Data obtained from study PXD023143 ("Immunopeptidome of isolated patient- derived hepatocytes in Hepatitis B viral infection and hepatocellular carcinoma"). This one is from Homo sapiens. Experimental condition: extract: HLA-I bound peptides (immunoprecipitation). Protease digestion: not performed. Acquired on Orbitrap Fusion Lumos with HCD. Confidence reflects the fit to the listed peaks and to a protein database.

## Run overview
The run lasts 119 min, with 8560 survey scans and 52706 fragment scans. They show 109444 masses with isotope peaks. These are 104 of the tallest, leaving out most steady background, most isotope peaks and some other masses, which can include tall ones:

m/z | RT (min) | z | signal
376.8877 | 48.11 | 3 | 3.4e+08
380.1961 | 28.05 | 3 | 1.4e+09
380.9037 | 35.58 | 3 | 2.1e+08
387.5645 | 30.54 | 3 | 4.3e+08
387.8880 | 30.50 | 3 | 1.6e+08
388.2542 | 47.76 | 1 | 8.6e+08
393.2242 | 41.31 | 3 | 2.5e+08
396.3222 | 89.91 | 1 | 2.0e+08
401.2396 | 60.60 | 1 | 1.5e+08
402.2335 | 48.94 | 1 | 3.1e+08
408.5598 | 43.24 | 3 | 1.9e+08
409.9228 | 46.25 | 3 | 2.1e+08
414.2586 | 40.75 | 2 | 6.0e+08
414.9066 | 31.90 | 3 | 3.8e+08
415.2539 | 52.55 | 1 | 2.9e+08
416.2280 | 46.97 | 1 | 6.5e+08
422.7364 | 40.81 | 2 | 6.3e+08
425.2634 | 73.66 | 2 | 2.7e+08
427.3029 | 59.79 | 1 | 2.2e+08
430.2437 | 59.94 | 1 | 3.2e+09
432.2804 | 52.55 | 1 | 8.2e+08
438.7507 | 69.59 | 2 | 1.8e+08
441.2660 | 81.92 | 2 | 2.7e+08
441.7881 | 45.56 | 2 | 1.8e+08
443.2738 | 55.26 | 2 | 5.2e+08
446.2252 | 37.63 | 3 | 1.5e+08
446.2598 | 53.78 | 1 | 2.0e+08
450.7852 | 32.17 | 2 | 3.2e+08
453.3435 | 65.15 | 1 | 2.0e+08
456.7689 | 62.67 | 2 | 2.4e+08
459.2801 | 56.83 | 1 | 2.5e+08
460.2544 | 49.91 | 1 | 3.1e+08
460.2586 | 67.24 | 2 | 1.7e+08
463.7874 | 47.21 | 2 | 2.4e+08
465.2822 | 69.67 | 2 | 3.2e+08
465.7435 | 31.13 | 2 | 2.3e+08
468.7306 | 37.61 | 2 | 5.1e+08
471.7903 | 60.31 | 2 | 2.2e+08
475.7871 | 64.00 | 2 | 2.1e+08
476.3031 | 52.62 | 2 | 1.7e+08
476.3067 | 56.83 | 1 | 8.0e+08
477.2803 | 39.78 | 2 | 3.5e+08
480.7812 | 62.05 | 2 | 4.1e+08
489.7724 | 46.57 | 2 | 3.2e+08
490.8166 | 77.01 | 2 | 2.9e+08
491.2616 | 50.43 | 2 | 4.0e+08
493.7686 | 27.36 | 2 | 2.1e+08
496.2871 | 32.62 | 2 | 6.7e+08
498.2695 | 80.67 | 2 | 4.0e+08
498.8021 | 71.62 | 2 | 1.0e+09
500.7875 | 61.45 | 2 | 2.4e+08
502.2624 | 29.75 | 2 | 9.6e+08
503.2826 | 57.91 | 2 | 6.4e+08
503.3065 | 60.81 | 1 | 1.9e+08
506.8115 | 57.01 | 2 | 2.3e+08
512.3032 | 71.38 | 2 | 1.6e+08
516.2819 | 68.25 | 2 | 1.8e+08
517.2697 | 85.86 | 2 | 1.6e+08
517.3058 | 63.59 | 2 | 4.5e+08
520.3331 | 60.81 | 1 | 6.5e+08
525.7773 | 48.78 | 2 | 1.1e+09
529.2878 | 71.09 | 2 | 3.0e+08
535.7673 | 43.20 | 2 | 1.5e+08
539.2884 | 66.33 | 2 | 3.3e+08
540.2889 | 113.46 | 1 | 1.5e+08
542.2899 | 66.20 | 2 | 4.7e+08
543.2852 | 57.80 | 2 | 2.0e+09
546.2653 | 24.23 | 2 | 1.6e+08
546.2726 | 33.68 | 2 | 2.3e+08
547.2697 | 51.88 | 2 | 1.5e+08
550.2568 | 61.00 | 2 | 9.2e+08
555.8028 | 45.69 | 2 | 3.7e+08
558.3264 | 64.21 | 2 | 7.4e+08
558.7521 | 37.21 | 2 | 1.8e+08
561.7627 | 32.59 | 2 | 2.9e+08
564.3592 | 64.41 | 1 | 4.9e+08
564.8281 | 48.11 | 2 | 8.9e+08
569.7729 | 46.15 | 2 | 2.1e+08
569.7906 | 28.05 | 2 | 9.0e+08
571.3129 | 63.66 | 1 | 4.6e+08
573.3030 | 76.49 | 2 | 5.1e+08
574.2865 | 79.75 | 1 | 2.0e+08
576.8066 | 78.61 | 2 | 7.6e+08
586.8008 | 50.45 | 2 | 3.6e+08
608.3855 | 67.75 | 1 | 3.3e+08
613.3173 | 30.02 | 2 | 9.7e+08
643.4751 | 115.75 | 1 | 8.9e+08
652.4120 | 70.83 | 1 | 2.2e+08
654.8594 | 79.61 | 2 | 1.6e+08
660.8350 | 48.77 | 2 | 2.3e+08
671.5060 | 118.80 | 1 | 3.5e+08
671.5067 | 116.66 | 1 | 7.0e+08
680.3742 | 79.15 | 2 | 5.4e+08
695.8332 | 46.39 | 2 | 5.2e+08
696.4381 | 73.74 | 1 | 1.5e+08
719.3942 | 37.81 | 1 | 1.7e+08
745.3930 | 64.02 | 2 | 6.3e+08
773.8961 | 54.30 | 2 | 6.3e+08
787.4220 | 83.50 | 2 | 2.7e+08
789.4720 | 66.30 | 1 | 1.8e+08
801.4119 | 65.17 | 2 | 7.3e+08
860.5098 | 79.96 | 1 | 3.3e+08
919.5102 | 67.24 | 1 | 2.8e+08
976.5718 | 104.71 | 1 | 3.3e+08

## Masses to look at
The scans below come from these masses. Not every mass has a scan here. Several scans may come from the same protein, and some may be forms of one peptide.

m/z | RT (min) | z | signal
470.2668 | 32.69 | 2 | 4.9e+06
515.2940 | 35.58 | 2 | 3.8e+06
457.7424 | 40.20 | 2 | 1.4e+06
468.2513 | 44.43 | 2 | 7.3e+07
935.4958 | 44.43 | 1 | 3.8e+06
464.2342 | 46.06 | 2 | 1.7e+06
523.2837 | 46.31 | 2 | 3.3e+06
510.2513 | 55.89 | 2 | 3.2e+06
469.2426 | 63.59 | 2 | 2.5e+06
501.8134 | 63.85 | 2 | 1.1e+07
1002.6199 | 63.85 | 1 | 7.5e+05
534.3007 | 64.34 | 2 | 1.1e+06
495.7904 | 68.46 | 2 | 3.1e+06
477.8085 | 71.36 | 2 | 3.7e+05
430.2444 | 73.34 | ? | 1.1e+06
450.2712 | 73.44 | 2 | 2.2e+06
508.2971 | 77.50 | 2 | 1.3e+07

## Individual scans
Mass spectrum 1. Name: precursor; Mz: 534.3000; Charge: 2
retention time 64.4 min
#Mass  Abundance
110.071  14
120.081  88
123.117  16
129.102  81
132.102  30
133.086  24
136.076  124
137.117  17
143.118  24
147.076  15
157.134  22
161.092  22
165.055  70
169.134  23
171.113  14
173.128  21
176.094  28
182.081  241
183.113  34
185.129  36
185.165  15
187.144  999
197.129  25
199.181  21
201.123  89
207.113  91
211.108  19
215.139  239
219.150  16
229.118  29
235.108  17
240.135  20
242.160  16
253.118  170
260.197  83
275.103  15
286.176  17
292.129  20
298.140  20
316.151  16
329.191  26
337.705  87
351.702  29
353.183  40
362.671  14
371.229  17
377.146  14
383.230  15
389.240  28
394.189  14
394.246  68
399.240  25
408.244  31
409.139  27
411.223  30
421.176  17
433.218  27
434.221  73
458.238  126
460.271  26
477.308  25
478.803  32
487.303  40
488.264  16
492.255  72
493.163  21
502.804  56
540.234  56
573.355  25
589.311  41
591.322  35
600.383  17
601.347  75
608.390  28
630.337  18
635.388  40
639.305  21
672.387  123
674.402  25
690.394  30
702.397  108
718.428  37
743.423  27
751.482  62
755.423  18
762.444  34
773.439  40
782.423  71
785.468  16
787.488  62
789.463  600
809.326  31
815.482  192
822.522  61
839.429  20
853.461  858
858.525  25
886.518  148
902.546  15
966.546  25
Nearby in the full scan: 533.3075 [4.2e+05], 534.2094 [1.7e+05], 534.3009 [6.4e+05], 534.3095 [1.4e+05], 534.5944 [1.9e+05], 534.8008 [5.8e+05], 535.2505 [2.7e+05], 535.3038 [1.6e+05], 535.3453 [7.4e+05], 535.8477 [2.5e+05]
Matched peaks: 182.08 = y1 +Y; 253.12 = y2 +A; 635.39 = y5 +RLL; 782.42 = y6 +M(+15.99); 853.46 = y7 +A; 966.55 = y8 +I; 215.14 = b2 +TI; 286.18 = b3 +A; 589.31 = b5 +M(+15.99)R; 702.40 = b6 +L; 351.70 = b6^2; 815.48 = b7 +L; 408.24 = b7^2; 886.52 = b8 +A; 235.11 = y2-18; 718.43 = y6-64; 789.46 = y7-64; 902.55 = y8-64; 197.13 = b2-18; 751.48 = b7-64; 399.24 = b7-18^2; 822.52 = b8-64; 187.14 = a2; 674.40 = a6; 787.49 = a7; 858.53 = a8; 157.13 = internal IA-28; 185.13 = internal IA; 488.26 = internal IAM(+15.99)R; 136.08 = immonium Y
Match: TIAM(+15.99)RLLAY
Probability correct: 0.99
From: Pantothenate kinase 2, mitochondrial (PANK2, Q9BZ23)

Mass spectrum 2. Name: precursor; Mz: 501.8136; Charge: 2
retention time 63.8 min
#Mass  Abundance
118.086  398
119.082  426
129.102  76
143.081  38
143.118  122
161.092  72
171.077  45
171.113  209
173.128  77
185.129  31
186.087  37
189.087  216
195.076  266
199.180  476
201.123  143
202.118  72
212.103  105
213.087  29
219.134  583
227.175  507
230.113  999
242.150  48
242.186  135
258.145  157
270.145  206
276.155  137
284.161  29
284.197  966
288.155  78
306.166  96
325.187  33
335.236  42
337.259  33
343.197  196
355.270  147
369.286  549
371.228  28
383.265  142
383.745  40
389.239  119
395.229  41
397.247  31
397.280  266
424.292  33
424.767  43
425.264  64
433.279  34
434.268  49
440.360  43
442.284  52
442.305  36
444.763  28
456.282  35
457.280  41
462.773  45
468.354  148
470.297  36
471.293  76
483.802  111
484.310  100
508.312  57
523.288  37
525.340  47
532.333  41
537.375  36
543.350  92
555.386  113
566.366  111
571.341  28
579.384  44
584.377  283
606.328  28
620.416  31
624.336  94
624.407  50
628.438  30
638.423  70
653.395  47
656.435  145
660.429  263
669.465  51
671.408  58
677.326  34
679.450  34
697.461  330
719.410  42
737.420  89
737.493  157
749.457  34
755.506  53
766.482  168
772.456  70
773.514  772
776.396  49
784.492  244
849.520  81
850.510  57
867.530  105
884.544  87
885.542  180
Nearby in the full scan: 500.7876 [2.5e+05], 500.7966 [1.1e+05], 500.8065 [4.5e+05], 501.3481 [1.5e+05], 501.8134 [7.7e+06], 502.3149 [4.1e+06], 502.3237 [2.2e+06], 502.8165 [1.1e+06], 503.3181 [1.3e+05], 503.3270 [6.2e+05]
Matched peaks: 118.09 = y1 +V; 219.13 = y2 +T; 306.17 = y3 +S; 532.33 = y5 +IL; 660.43 = y6 +K; 773.51 = y7 +L; 230.11 = b2 +TQ; 343.20 = b3 +L; 471.29 = b4 +K; 584.38 = b5 +I; 697.46 = b6 +L; 784.49 = b7 +S; 885.54 = b8 +T; 201.12 = y2-18; 288.16 = y3-18; 755.51 = y7-18; 884.54 = y8-17; 442.28 = y8-18^2; 212.10 = b2-18; 213.09 = b2-17; 325.19 = b3-18; 566.37 = b5-18; 679.45 = b6-18; 766.48 = b7-18; 383.75 = b7-18^2; 867.53 = b8-18; 434.27 = b8-18^2; 202.12 = a2; 669.47 = a6; 161.09 = internal ST-28; 171.08 = internal ST-18; 189.09 = internal ST; 199.18 = internal IL-28; 227.18 = internal IL; 242.15 = internal QL; 242.19 = internal LK; 355.27 = internal LKI; 442.31 = internal KILS; 468.35 = internal LKIL
Match: TQLKILSTV
Probability correct: 0.99
From: Vinculin (VCL, P18206)

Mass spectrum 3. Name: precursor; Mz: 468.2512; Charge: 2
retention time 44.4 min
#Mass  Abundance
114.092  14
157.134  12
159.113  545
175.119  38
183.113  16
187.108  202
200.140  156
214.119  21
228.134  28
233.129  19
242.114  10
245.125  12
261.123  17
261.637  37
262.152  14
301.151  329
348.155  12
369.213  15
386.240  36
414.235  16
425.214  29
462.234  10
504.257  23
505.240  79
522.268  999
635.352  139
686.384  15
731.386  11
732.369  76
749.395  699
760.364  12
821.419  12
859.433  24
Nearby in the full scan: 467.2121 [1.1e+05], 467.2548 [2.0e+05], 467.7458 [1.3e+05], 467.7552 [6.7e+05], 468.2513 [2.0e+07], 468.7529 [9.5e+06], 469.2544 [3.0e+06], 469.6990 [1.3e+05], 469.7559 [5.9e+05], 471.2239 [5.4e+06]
Matched peaks: 175.12 = y1 +R; 262.15 = y2 +S; 425.21 = y3 +Y; 522.27 = y4 +P; 261.64 = y4^2; 635.35 = y5 +I; 749.40 = y6 +N; 187.11 = b2 +SV; 301.15 = b3 +N; 414.24 = b4 +I; 245.13 = y2-17; 504.26 = y4-18; 505.24 = y4-17; 731.39 = y6-18; 732.37 = y6-17; 159.11 = a2; 386.24 = a4; 200.14 = internal NI-28; 214.12 = internal VN; 228.13 = internal NI; 233.13 = internal PY-28; 261.12 = internal PY; 348.16 = internal PYS
Match: SVNIPYSR
Probability correct: 0.99
From: Aldehyde oxidase (AOX1, Q06278)

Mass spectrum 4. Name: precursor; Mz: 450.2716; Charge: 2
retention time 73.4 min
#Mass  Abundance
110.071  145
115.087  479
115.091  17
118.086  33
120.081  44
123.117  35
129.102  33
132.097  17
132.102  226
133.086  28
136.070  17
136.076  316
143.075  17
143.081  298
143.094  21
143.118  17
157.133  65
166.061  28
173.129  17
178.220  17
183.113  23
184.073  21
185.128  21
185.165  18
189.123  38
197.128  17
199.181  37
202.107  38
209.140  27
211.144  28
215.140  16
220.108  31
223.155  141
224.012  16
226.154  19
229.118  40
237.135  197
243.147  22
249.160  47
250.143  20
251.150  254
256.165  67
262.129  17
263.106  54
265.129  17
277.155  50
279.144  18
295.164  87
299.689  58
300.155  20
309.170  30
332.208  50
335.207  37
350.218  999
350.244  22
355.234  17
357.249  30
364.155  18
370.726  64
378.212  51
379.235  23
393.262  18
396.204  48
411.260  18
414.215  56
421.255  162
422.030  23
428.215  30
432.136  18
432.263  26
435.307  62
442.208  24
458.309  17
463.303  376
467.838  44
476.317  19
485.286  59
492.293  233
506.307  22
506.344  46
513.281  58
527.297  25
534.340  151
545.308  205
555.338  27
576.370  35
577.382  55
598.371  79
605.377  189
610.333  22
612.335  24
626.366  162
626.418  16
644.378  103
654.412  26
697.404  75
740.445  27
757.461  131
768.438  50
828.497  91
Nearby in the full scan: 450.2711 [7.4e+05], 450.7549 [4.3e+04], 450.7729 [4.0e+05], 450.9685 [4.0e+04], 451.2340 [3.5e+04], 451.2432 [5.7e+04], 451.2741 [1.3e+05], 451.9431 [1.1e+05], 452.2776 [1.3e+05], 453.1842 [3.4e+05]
Matched peaks: 132.10 = y1 +L; 295.16 = y2 +Y; 545.31 = y4 +HI; 644.38 = y5 +V; 757.46 = y6 +L; 379.24 = y6^2; 828.50 = y7 +A; 143.08 = b2 +AA; 256.17 = b3 +L; 355.23 = b4 +V; 492.29 = b5 +H; 605.38 = b6 +I; 768.44 = b7 +Y; 277.16 = y2-18; 527.30 = y4-18; 115.09 = a2; 577.38 = a6; 740.45 = a7; 350.22 = internal LVH; 414.22 = internal HIY; 421.26 = internal ALVH; 463.30 = internal LVHI; 513.28 = internal VHIY; 110.07 = immonium H; 136.08 = immonium Y
Match: AALVHIYL
Probability correct: 0.99
From: Aldehyde oxidase (AOX1, Q06278)

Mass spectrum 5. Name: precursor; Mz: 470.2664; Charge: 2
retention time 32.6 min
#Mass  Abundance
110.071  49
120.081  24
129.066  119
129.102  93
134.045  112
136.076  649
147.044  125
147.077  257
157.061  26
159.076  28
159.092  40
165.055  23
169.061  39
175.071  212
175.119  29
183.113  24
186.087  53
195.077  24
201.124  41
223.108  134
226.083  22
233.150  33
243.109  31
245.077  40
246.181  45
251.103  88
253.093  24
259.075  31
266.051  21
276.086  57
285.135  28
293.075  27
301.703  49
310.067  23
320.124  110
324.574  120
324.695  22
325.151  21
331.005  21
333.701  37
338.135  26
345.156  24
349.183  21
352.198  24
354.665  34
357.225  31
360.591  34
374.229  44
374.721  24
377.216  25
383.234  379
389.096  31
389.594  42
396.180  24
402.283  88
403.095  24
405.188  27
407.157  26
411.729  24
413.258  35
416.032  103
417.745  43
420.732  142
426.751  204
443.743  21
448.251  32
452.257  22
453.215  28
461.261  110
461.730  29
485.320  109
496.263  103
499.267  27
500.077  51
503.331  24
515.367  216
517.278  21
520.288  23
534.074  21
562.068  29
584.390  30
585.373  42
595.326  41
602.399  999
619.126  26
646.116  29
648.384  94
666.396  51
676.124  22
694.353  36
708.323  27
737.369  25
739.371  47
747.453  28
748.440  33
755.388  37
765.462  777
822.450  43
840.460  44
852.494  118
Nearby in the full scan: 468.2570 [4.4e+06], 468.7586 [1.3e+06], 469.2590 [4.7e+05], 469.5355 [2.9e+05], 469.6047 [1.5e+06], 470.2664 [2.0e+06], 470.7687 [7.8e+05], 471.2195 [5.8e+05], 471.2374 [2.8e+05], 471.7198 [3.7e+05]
Matched peaks: 246.18 = y2 +KV; 402.28 = y3 +R; 515.37 = y4 +L; 602.40 = y5 +S; 301.70 = y5^2; 765.46 = y6 +Y; 383.23 = y6^2; 852.49 = y7 +S; 426.75 = y7^2; 175.07 = b2 +SS; 338.14 = b3 +Y; 694.35 = b6 +SLR; 822.45 = b7 +K; 411.73 = b7^2; 584.39 = y5-18; 585.37 = y5-17; 747.45 = y6-18; 748.44 = y6-17; 374.23 = y6-18^2; 374.72 = y6-17^2; 417.75 = y7-18^2; 157.06 = b2-18; 320.12 = b3-18; 407.16 = b4-18; 147.08 = a2; 461.26 = precursor-18^2; 183.11 = internal SL-18; 201.12 = internal SL; 223.11 = internal SY-28; 251.10 = internal SY; 357.23 = internal SLR; 485.32 = internal SLRK; 520.29 = internal YSLR; 136.08 = immonium Y
Match: SSYSLRKV
Probability correct: 0.99
From: Aldehyde oxidase (AOX1, Q06278)

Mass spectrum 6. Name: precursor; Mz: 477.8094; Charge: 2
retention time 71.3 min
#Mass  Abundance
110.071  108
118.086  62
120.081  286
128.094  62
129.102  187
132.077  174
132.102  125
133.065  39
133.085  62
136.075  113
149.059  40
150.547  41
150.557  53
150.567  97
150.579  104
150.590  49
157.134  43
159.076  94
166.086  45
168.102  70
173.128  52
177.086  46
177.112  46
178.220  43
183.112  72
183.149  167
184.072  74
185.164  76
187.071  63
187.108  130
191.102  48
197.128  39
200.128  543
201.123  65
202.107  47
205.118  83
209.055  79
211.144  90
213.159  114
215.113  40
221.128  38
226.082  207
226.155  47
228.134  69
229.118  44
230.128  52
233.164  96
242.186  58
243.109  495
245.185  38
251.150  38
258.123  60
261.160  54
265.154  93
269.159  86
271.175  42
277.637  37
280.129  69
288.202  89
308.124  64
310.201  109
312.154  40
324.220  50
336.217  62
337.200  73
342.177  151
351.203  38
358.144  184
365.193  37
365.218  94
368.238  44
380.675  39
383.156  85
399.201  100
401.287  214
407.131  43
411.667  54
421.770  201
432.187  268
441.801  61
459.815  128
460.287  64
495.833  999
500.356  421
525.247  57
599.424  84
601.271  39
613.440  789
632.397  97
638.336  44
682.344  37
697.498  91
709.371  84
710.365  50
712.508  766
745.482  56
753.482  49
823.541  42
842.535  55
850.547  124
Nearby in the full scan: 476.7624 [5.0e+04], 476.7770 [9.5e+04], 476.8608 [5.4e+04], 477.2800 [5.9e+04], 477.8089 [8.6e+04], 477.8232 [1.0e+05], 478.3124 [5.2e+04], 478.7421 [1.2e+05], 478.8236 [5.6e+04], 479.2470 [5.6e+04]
Matched peaks: 132.10 = y1 +I; 288.20 = y2 +R; 401.29 = y3 +I; 500.36 = y4 +V; 613.44 = y5 +L; 712.51 = y6 +V; 243.11 = b2 +NQ; 342.18 = b3 +V; 271.18 = y2-17; 823.54 = y7-17; 226.08 = b2-17; 215.11 = a2
Match: NQVLVIRI
Probability correct: 0.99
From: Dual specificity mitogen-activated protein kinase kinase 5 (MAP2K5, Q13163)

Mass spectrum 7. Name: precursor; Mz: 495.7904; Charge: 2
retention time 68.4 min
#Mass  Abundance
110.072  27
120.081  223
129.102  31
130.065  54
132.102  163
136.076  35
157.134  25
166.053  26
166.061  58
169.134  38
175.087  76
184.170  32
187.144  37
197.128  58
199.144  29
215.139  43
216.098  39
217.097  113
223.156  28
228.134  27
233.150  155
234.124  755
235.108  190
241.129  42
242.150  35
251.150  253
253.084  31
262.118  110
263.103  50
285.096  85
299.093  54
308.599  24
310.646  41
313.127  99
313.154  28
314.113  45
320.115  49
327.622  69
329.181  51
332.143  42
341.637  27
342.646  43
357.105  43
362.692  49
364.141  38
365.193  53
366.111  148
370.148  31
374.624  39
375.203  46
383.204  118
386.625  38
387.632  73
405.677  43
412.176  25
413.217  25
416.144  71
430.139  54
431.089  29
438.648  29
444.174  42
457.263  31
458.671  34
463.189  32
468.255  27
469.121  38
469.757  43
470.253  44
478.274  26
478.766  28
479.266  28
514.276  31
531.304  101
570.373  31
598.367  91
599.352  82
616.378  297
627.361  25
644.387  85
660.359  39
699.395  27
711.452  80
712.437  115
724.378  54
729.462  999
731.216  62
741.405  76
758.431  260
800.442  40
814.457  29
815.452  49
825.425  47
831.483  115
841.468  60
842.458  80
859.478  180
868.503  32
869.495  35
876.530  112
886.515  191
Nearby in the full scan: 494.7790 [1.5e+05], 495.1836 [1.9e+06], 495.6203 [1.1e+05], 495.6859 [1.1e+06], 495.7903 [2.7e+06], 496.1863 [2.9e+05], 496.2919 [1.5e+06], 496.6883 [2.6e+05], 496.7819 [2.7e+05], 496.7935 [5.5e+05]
Matched peaks: 132.10 = y1 +I; 233.15 = y2 +T; 616.38 = y5 +RIN; 729.46 = y6 +L; 876.53 = y7 +F; 262.12 = b2 +NF; 375.20 = b3 +L; 531.30 = b4 +R; 644.39 = b5 +I; 758.43 = b6 +N; 859.48 = b7 +T; 215.14 = y2-18; 329.18 = y3-18; 598.37 = y5-18; 599.35 = y5-17; 711.45 = y6-18; 712.44 = y6-17; 514.28 = b4-17; 627.36 = b5-17; 741.41 = b6-17; 841.47 = b7-18; 842.46 = b7-17; 234.12 = a2; 831.48 = a7; 216.10 = internal NT; 228.13 = internal IN; 120.08 = immonium F
Match: NFLRINTI
Probability correct: 0.99
From: Pantothenate kinase 2, mitochondrial (PANK2, Q9BZ23)

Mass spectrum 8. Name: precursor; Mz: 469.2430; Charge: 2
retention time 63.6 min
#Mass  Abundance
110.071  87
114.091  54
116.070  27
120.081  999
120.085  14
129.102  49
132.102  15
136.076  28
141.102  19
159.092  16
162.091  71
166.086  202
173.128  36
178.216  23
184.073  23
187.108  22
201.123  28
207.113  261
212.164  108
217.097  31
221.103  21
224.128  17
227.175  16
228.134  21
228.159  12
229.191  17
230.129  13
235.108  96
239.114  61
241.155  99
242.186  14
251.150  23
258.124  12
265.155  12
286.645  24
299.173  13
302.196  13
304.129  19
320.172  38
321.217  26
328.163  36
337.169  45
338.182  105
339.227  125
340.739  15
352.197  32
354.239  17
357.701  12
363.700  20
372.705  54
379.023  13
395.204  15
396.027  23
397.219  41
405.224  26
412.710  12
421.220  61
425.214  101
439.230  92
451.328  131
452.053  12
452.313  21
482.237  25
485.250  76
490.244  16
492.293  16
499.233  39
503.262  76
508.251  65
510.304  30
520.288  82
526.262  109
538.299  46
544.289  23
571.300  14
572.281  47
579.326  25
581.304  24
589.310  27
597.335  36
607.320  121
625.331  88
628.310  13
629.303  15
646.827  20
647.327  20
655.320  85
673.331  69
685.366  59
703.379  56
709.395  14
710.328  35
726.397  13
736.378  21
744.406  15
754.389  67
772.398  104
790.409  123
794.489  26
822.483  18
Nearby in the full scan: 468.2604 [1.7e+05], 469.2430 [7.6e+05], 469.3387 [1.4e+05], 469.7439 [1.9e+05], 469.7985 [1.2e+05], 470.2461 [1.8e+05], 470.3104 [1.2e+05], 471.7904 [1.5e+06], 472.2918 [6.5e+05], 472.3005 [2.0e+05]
Matched peaks: 166.09 = y1 +F; 265.16 = y2 +V; 503.26 = y4 +HT; 703.38 = y6 +SL; 790.41 = y7 +S; 235.11 = b2 +FS; 572.28 = b5 +SLH; 286.65 = b5^2; 673.33 = b6 +T; 337.17 = b6^2; 772.40 = b7 +V; 485.25 = y4-18; 685.37 = y6-18; 217.10 = b2-18; 304.13 = b3-18; 655.32 = b6-18; 328.16 = b6-18^2; 754.39 = b7-18; 207.11 = a2; 544.29 = a5; 744.41 = a7; 173.13 = internal SL-28; 201.12 = internal SL; 221.10 = internal HT-18; 239.11 = internal HT; 251.15 = internal LH; 320.17 = internal SLH-18; 338.18 = internal SLH; 352.20 = internal LHT; 425.21 = internal SSLH; 439.23 = internal SLHT; 110.07 = immonium H; 120.08 = immonium F
Match: FSSLHTVF
Probability correct: 0.99
From: Pantothenate kinase 2, mitochondrial (PANK2, Q9BZ23)

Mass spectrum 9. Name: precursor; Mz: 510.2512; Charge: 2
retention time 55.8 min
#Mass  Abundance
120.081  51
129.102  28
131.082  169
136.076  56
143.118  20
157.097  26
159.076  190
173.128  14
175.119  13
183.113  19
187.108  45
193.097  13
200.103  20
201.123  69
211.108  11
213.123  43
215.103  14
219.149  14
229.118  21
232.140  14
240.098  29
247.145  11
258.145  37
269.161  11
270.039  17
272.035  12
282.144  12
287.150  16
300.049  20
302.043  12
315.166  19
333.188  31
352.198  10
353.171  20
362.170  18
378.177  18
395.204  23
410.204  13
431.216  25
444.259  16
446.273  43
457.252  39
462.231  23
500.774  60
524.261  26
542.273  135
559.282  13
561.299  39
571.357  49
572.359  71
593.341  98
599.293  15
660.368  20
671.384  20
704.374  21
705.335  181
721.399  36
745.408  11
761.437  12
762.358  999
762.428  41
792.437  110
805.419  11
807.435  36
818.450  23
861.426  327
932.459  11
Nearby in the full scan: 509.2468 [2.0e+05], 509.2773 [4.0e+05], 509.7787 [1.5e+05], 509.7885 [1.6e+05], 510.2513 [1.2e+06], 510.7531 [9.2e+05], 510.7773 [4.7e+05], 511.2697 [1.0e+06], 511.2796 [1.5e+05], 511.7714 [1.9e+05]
Matched peaks: 395.20 = y3 +RGY; 542.27 = y4 +F; 705.34 = y5 +Y; 353.17 = y5^2; 762.36 = y6 +G; 861.43 = y7 +V; 431.22 = y7^2; 932.46 = y8 +A; 159.08 = b2 +SA; 258.15 = b3 +V; 315.17 = b4 +G; 378.18 = y3-17; 524.26 = y4-18; 131.08 = a2; 129.10 = internal VG-28; 157.10 = internal VG; 120.08 = immonium F; 136.08 = immonium Y
Match: SAVGYFRGY
Probability correct: 0.99
From: Aldehyde oxidase (AOX1, Q06278)
Looks chimeric with: EVAQFLTGR [z=2] - 175.12 = y1; 229.12 = b2; 232.14 = y2; 333.19 = y3; 446.27 = y4; 593.34 = y5; 721.40 = y6; 792.44 = y7

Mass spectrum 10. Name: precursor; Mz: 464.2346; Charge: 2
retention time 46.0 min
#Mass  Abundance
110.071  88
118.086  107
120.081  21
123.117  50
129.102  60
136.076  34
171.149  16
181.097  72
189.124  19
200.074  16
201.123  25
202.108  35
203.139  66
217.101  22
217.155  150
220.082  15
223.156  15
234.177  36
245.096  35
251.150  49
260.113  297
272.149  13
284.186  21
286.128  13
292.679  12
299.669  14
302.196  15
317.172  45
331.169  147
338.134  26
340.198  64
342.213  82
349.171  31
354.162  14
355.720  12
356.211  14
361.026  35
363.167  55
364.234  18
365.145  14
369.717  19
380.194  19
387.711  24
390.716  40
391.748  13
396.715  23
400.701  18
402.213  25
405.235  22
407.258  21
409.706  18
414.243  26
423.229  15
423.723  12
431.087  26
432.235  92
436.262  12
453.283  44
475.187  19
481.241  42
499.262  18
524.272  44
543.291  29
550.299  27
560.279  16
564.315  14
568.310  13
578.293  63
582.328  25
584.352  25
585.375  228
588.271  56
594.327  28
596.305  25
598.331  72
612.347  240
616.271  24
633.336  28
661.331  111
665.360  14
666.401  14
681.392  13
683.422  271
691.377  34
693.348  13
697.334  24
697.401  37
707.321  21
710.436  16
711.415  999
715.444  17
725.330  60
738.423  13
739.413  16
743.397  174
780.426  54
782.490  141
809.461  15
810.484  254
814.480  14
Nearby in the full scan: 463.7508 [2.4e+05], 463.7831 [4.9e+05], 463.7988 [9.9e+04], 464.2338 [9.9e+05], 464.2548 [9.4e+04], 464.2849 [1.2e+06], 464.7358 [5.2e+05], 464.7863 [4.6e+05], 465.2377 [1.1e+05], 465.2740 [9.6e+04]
Matched peaks: 203.14 = y2 +IA; 340.20 = y3 +H; 453.28 = y4 +L; 582.33 = y5 +E; 780.43 = y7 +PT; 390.72 = y7^2; 245.10 = b2 +M(+15.99)P; 475.19 = b4 +TE; 588.27 = b5 +L; 725.33 = b6 +H; 363.17 = b6^2; 564.32 = y5-18; 665.36 = y6-18; 181.10 = b2-64; 524.27 = b5-64; 661.33 = b6-64; 707.32 = b6-18; 354.16 = b6-18^2; 217.10 = a2; 560.28 = a5; 697.33 = a6; 432.24 = precursor-64^2; 110.07 = immonium H
Match: M(+15.99)PTELHIA
Probability correct: 0.90
From: Aldehyde oxidase (AOX1, Q06278)

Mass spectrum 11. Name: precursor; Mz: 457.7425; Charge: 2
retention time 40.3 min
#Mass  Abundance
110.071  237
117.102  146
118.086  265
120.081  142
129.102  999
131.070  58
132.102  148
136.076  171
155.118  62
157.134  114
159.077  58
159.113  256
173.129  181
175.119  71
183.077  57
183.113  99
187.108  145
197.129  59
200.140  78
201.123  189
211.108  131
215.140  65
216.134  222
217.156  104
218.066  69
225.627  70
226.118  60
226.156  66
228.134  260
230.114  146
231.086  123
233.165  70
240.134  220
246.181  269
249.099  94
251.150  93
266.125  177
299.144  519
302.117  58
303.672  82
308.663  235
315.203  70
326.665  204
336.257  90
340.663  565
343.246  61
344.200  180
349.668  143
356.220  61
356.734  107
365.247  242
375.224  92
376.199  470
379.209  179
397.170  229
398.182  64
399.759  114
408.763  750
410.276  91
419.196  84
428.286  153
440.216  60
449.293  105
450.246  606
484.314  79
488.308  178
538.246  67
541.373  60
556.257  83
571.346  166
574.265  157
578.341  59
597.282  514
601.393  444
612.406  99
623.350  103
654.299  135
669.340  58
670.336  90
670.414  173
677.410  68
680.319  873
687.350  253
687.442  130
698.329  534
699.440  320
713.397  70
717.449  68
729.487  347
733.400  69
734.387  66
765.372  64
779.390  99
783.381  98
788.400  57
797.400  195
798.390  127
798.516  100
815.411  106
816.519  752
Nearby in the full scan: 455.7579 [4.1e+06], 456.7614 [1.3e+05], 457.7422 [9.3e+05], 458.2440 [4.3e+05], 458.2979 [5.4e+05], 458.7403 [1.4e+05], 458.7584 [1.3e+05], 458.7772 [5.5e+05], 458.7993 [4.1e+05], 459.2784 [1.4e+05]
Matched peaks: 118.09 = y1 +V; 217.16 = y2 +V; 266.13 = b2 +HQ; 379.21 = b3 +L; 450.25 = b4 +A; 225.63 = b4^2; 597.28 = b5 +M(+15.99); 299.14 = b5^2; 698.33 = b6 +T; 349.67 = b6^2; 797.40 = b7 +V; 249.10 = b2-17; 680.32 = b6-18; 340.66 = b6-18^2; 733.40 = b7-64; 779.39 = b7-18; 670.34 = a6; 419.20 = internal AM(+15.99)TV; 110.07 = immonium H
Match: HQLAM(+15.99)TVV
Probability correct: 0.99
From: Tumor necrosis factor alpha-induced protein 8 (TNFAIP8, O95379)

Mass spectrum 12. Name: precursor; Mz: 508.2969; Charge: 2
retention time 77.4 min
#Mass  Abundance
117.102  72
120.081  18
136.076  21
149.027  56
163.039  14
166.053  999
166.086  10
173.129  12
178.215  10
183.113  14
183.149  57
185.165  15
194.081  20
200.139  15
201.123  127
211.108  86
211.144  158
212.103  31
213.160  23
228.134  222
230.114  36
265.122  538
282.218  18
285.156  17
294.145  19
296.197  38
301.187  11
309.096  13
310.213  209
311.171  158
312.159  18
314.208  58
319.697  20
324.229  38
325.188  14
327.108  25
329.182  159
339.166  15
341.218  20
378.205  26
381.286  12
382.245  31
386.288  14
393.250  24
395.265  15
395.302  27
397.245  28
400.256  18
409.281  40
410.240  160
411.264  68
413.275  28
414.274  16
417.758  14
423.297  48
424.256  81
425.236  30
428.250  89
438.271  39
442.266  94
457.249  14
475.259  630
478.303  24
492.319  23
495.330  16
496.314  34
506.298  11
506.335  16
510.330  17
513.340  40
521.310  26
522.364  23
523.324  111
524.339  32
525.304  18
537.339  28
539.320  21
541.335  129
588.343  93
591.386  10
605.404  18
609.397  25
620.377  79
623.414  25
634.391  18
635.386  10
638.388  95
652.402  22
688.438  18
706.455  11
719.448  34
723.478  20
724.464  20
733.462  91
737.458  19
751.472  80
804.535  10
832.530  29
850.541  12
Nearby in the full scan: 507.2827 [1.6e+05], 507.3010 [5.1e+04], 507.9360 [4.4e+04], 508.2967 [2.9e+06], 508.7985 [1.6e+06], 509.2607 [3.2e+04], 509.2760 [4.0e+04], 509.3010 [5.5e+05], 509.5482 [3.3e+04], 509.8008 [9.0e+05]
Matched peaks: 166.05 = y1 +M(+15.99); 265.12 = y2 +V; 378.21 = y3 +L; 475.26 = y4 +P; 588.34 = y5 +L; 228.13 = b2 +VQ; 329.18 = b3 +T; 428.25 = b4 +V; 541.34 = b5 +L; 638.39 = b6 +P; 751.47 = b7 +L; 850.54 = b8 +V; 201.12 = y2-64; 314.21 = y3-64; 457.25 = y4-18; 623.41 = y6-64; 724.46 = y7-64; 211.11 = b2-17; 311.17 = b3-18; 312.16 = b3-17; 410.24 = b4-18; 523.32 = b5-18; 620.38 = b6-18; 733.46 = b7-18; 832.53 = b8-18; 200.14 = a2; 301.19 = a3; 400.26 = a4; 513.34 = a5; 723.48 = a7; 183.15 = internal LP-28; 185.17 = internal VL-28; 211.14 = internal LP; 212.10 = internal QT-18; 213.16 = internal VL; 230.11 = internal QT; 310.21 = internal VLP; 324.23 = internal LPL; 423.30 = internal VLPL; 442.27 = internal QTVL
Match: VQTVLPLVM(+15.99)
Probability correct: 0.99
From: Chitobiosyldiphosphodolichol beta-mannosyltransferase (ALG1, Q9BT22)

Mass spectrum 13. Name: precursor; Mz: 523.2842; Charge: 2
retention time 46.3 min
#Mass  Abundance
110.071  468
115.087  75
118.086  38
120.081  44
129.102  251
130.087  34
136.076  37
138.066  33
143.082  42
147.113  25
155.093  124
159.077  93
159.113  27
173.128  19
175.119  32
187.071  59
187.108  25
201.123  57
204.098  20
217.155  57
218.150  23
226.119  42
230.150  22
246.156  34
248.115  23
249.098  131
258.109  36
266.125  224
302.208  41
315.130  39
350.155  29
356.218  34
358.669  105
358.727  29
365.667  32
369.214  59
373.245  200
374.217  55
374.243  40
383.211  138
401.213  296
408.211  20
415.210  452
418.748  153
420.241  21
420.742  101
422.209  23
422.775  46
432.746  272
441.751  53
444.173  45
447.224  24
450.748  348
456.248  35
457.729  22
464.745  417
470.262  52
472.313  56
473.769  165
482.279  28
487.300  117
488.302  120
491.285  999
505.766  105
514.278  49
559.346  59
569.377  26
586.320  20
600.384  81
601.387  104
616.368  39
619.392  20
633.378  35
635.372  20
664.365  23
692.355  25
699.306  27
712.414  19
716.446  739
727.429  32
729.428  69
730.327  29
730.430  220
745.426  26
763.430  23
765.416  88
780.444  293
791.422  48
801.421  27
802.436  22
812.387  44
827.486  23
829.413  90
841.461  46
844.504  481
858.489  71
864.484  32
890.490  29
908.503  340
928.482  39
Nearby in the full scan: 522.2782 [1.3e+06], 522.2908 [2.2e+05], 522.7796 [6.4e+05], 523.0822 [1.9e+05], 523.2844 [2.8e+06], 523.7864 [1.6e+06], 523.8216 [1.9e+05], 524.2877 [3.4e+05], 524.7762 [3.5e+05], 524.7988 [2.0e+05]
Matched peaks: 118.09 = y1 +V; 217.16 = y2 +V; 633.38 = y5 +RM(+15.99)L; 780.44 = y6 +F; 908.50 = y7 +Q; 266.13 = b2 +HQ; 358.67 = b5^2 +FRM(+15.99); 829.41 = b6 +L; 415.21 = b6^2; 928.48 = b7 +V; 464.75 = b7^2; 569.38 = y5-64; 716.45 = y6-64; 844.50 = y7-64; 248.12 = b2-18; 249.10 = b2-17; 699.31 = b5-17; 350.16 = b5-17^2; 765.42 = b6-64; 812.39 = b6-17; 864.48 = b7-64; 801.42 = a6; 491.29 = precursor-64^2; 514.28 = precursor-18^2; 110.07 = immonium H; 120.08 = immonium F
Match: HQFRM(+15.99)LVV
Probability correct: 0.99
From: UV-stimulated scaffold protein A (UVSSA, Q2YD98)
Looks chimeric with: DAQEILQAR [z=2] - 175.12 = y1; 187.07 = b2; 246.16 = y2; 315.13 = b3; 374.22 = y3; 444.17 = b4; 487.30 = y4; 600.38 = y5; 729.43 = y6

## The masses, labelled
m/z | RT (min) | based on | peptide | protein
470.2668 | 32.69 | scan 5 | SSYSLRKV | AOX1
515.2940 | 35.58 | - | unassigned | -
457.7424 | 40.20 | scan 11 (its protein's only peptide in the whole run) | HQLAM(+15.99)TVV | TNFAIP8 (rests on one peptide)
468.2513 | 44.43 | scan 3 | SVNIPYSR | AOX1
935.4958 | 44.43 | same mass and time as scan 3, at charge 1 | SVNIPYSR | AOX1
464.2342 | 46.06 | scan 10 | M(+15.99)PTELHIA | AOX1
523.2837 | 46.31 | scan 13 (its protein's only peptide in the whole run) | HQFRM(+15.99)LVV | UVSSA (rests on one peptide)
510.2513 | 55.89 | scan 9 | SAVGYFRGY | AOX1
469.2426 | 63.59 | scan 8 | FSSLHTVF | PANK2
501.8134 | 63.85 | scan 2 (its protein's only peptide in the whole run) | TQLKILSTV | VCL (rests on one peptide)
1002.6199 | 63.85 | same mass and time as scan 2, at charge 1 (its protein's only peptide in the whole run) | TQLKILSTV | VCL (rests on one peptide)
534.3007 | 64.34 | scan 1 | TIAM(+15.99)RLLAY | PANK2
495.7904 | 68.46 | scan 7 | NFLRINTI | PANK2
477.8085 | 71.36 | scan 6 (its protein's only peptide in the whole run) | NQVLVIRI | MAP2K5 (rests on one peptide)
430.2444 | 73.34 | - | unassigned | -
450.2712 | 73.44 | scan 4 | AALVHIYL | AOX1
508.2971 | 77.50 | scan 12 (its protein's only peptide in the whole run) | VQTVLPLVM(+15.99) | ALG1 (rests on one peptide)

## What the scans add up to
- Scans 1, 7 and 8: 3 peptides of Pantothenate kinase 2, mitochondrial (PANK2, Q9BZ23). These scans cover residues 304-311 and 522-536 of its 570 residues.
- Scans 3, 4, 5, 9 and 10: 5 peptides of Aldehyde oxidase (AOX1, Q06278). These scans cover residues 413-420, 984-991, 1027-1034, 1137-1145 and 1244-1251 of its 1338 residues.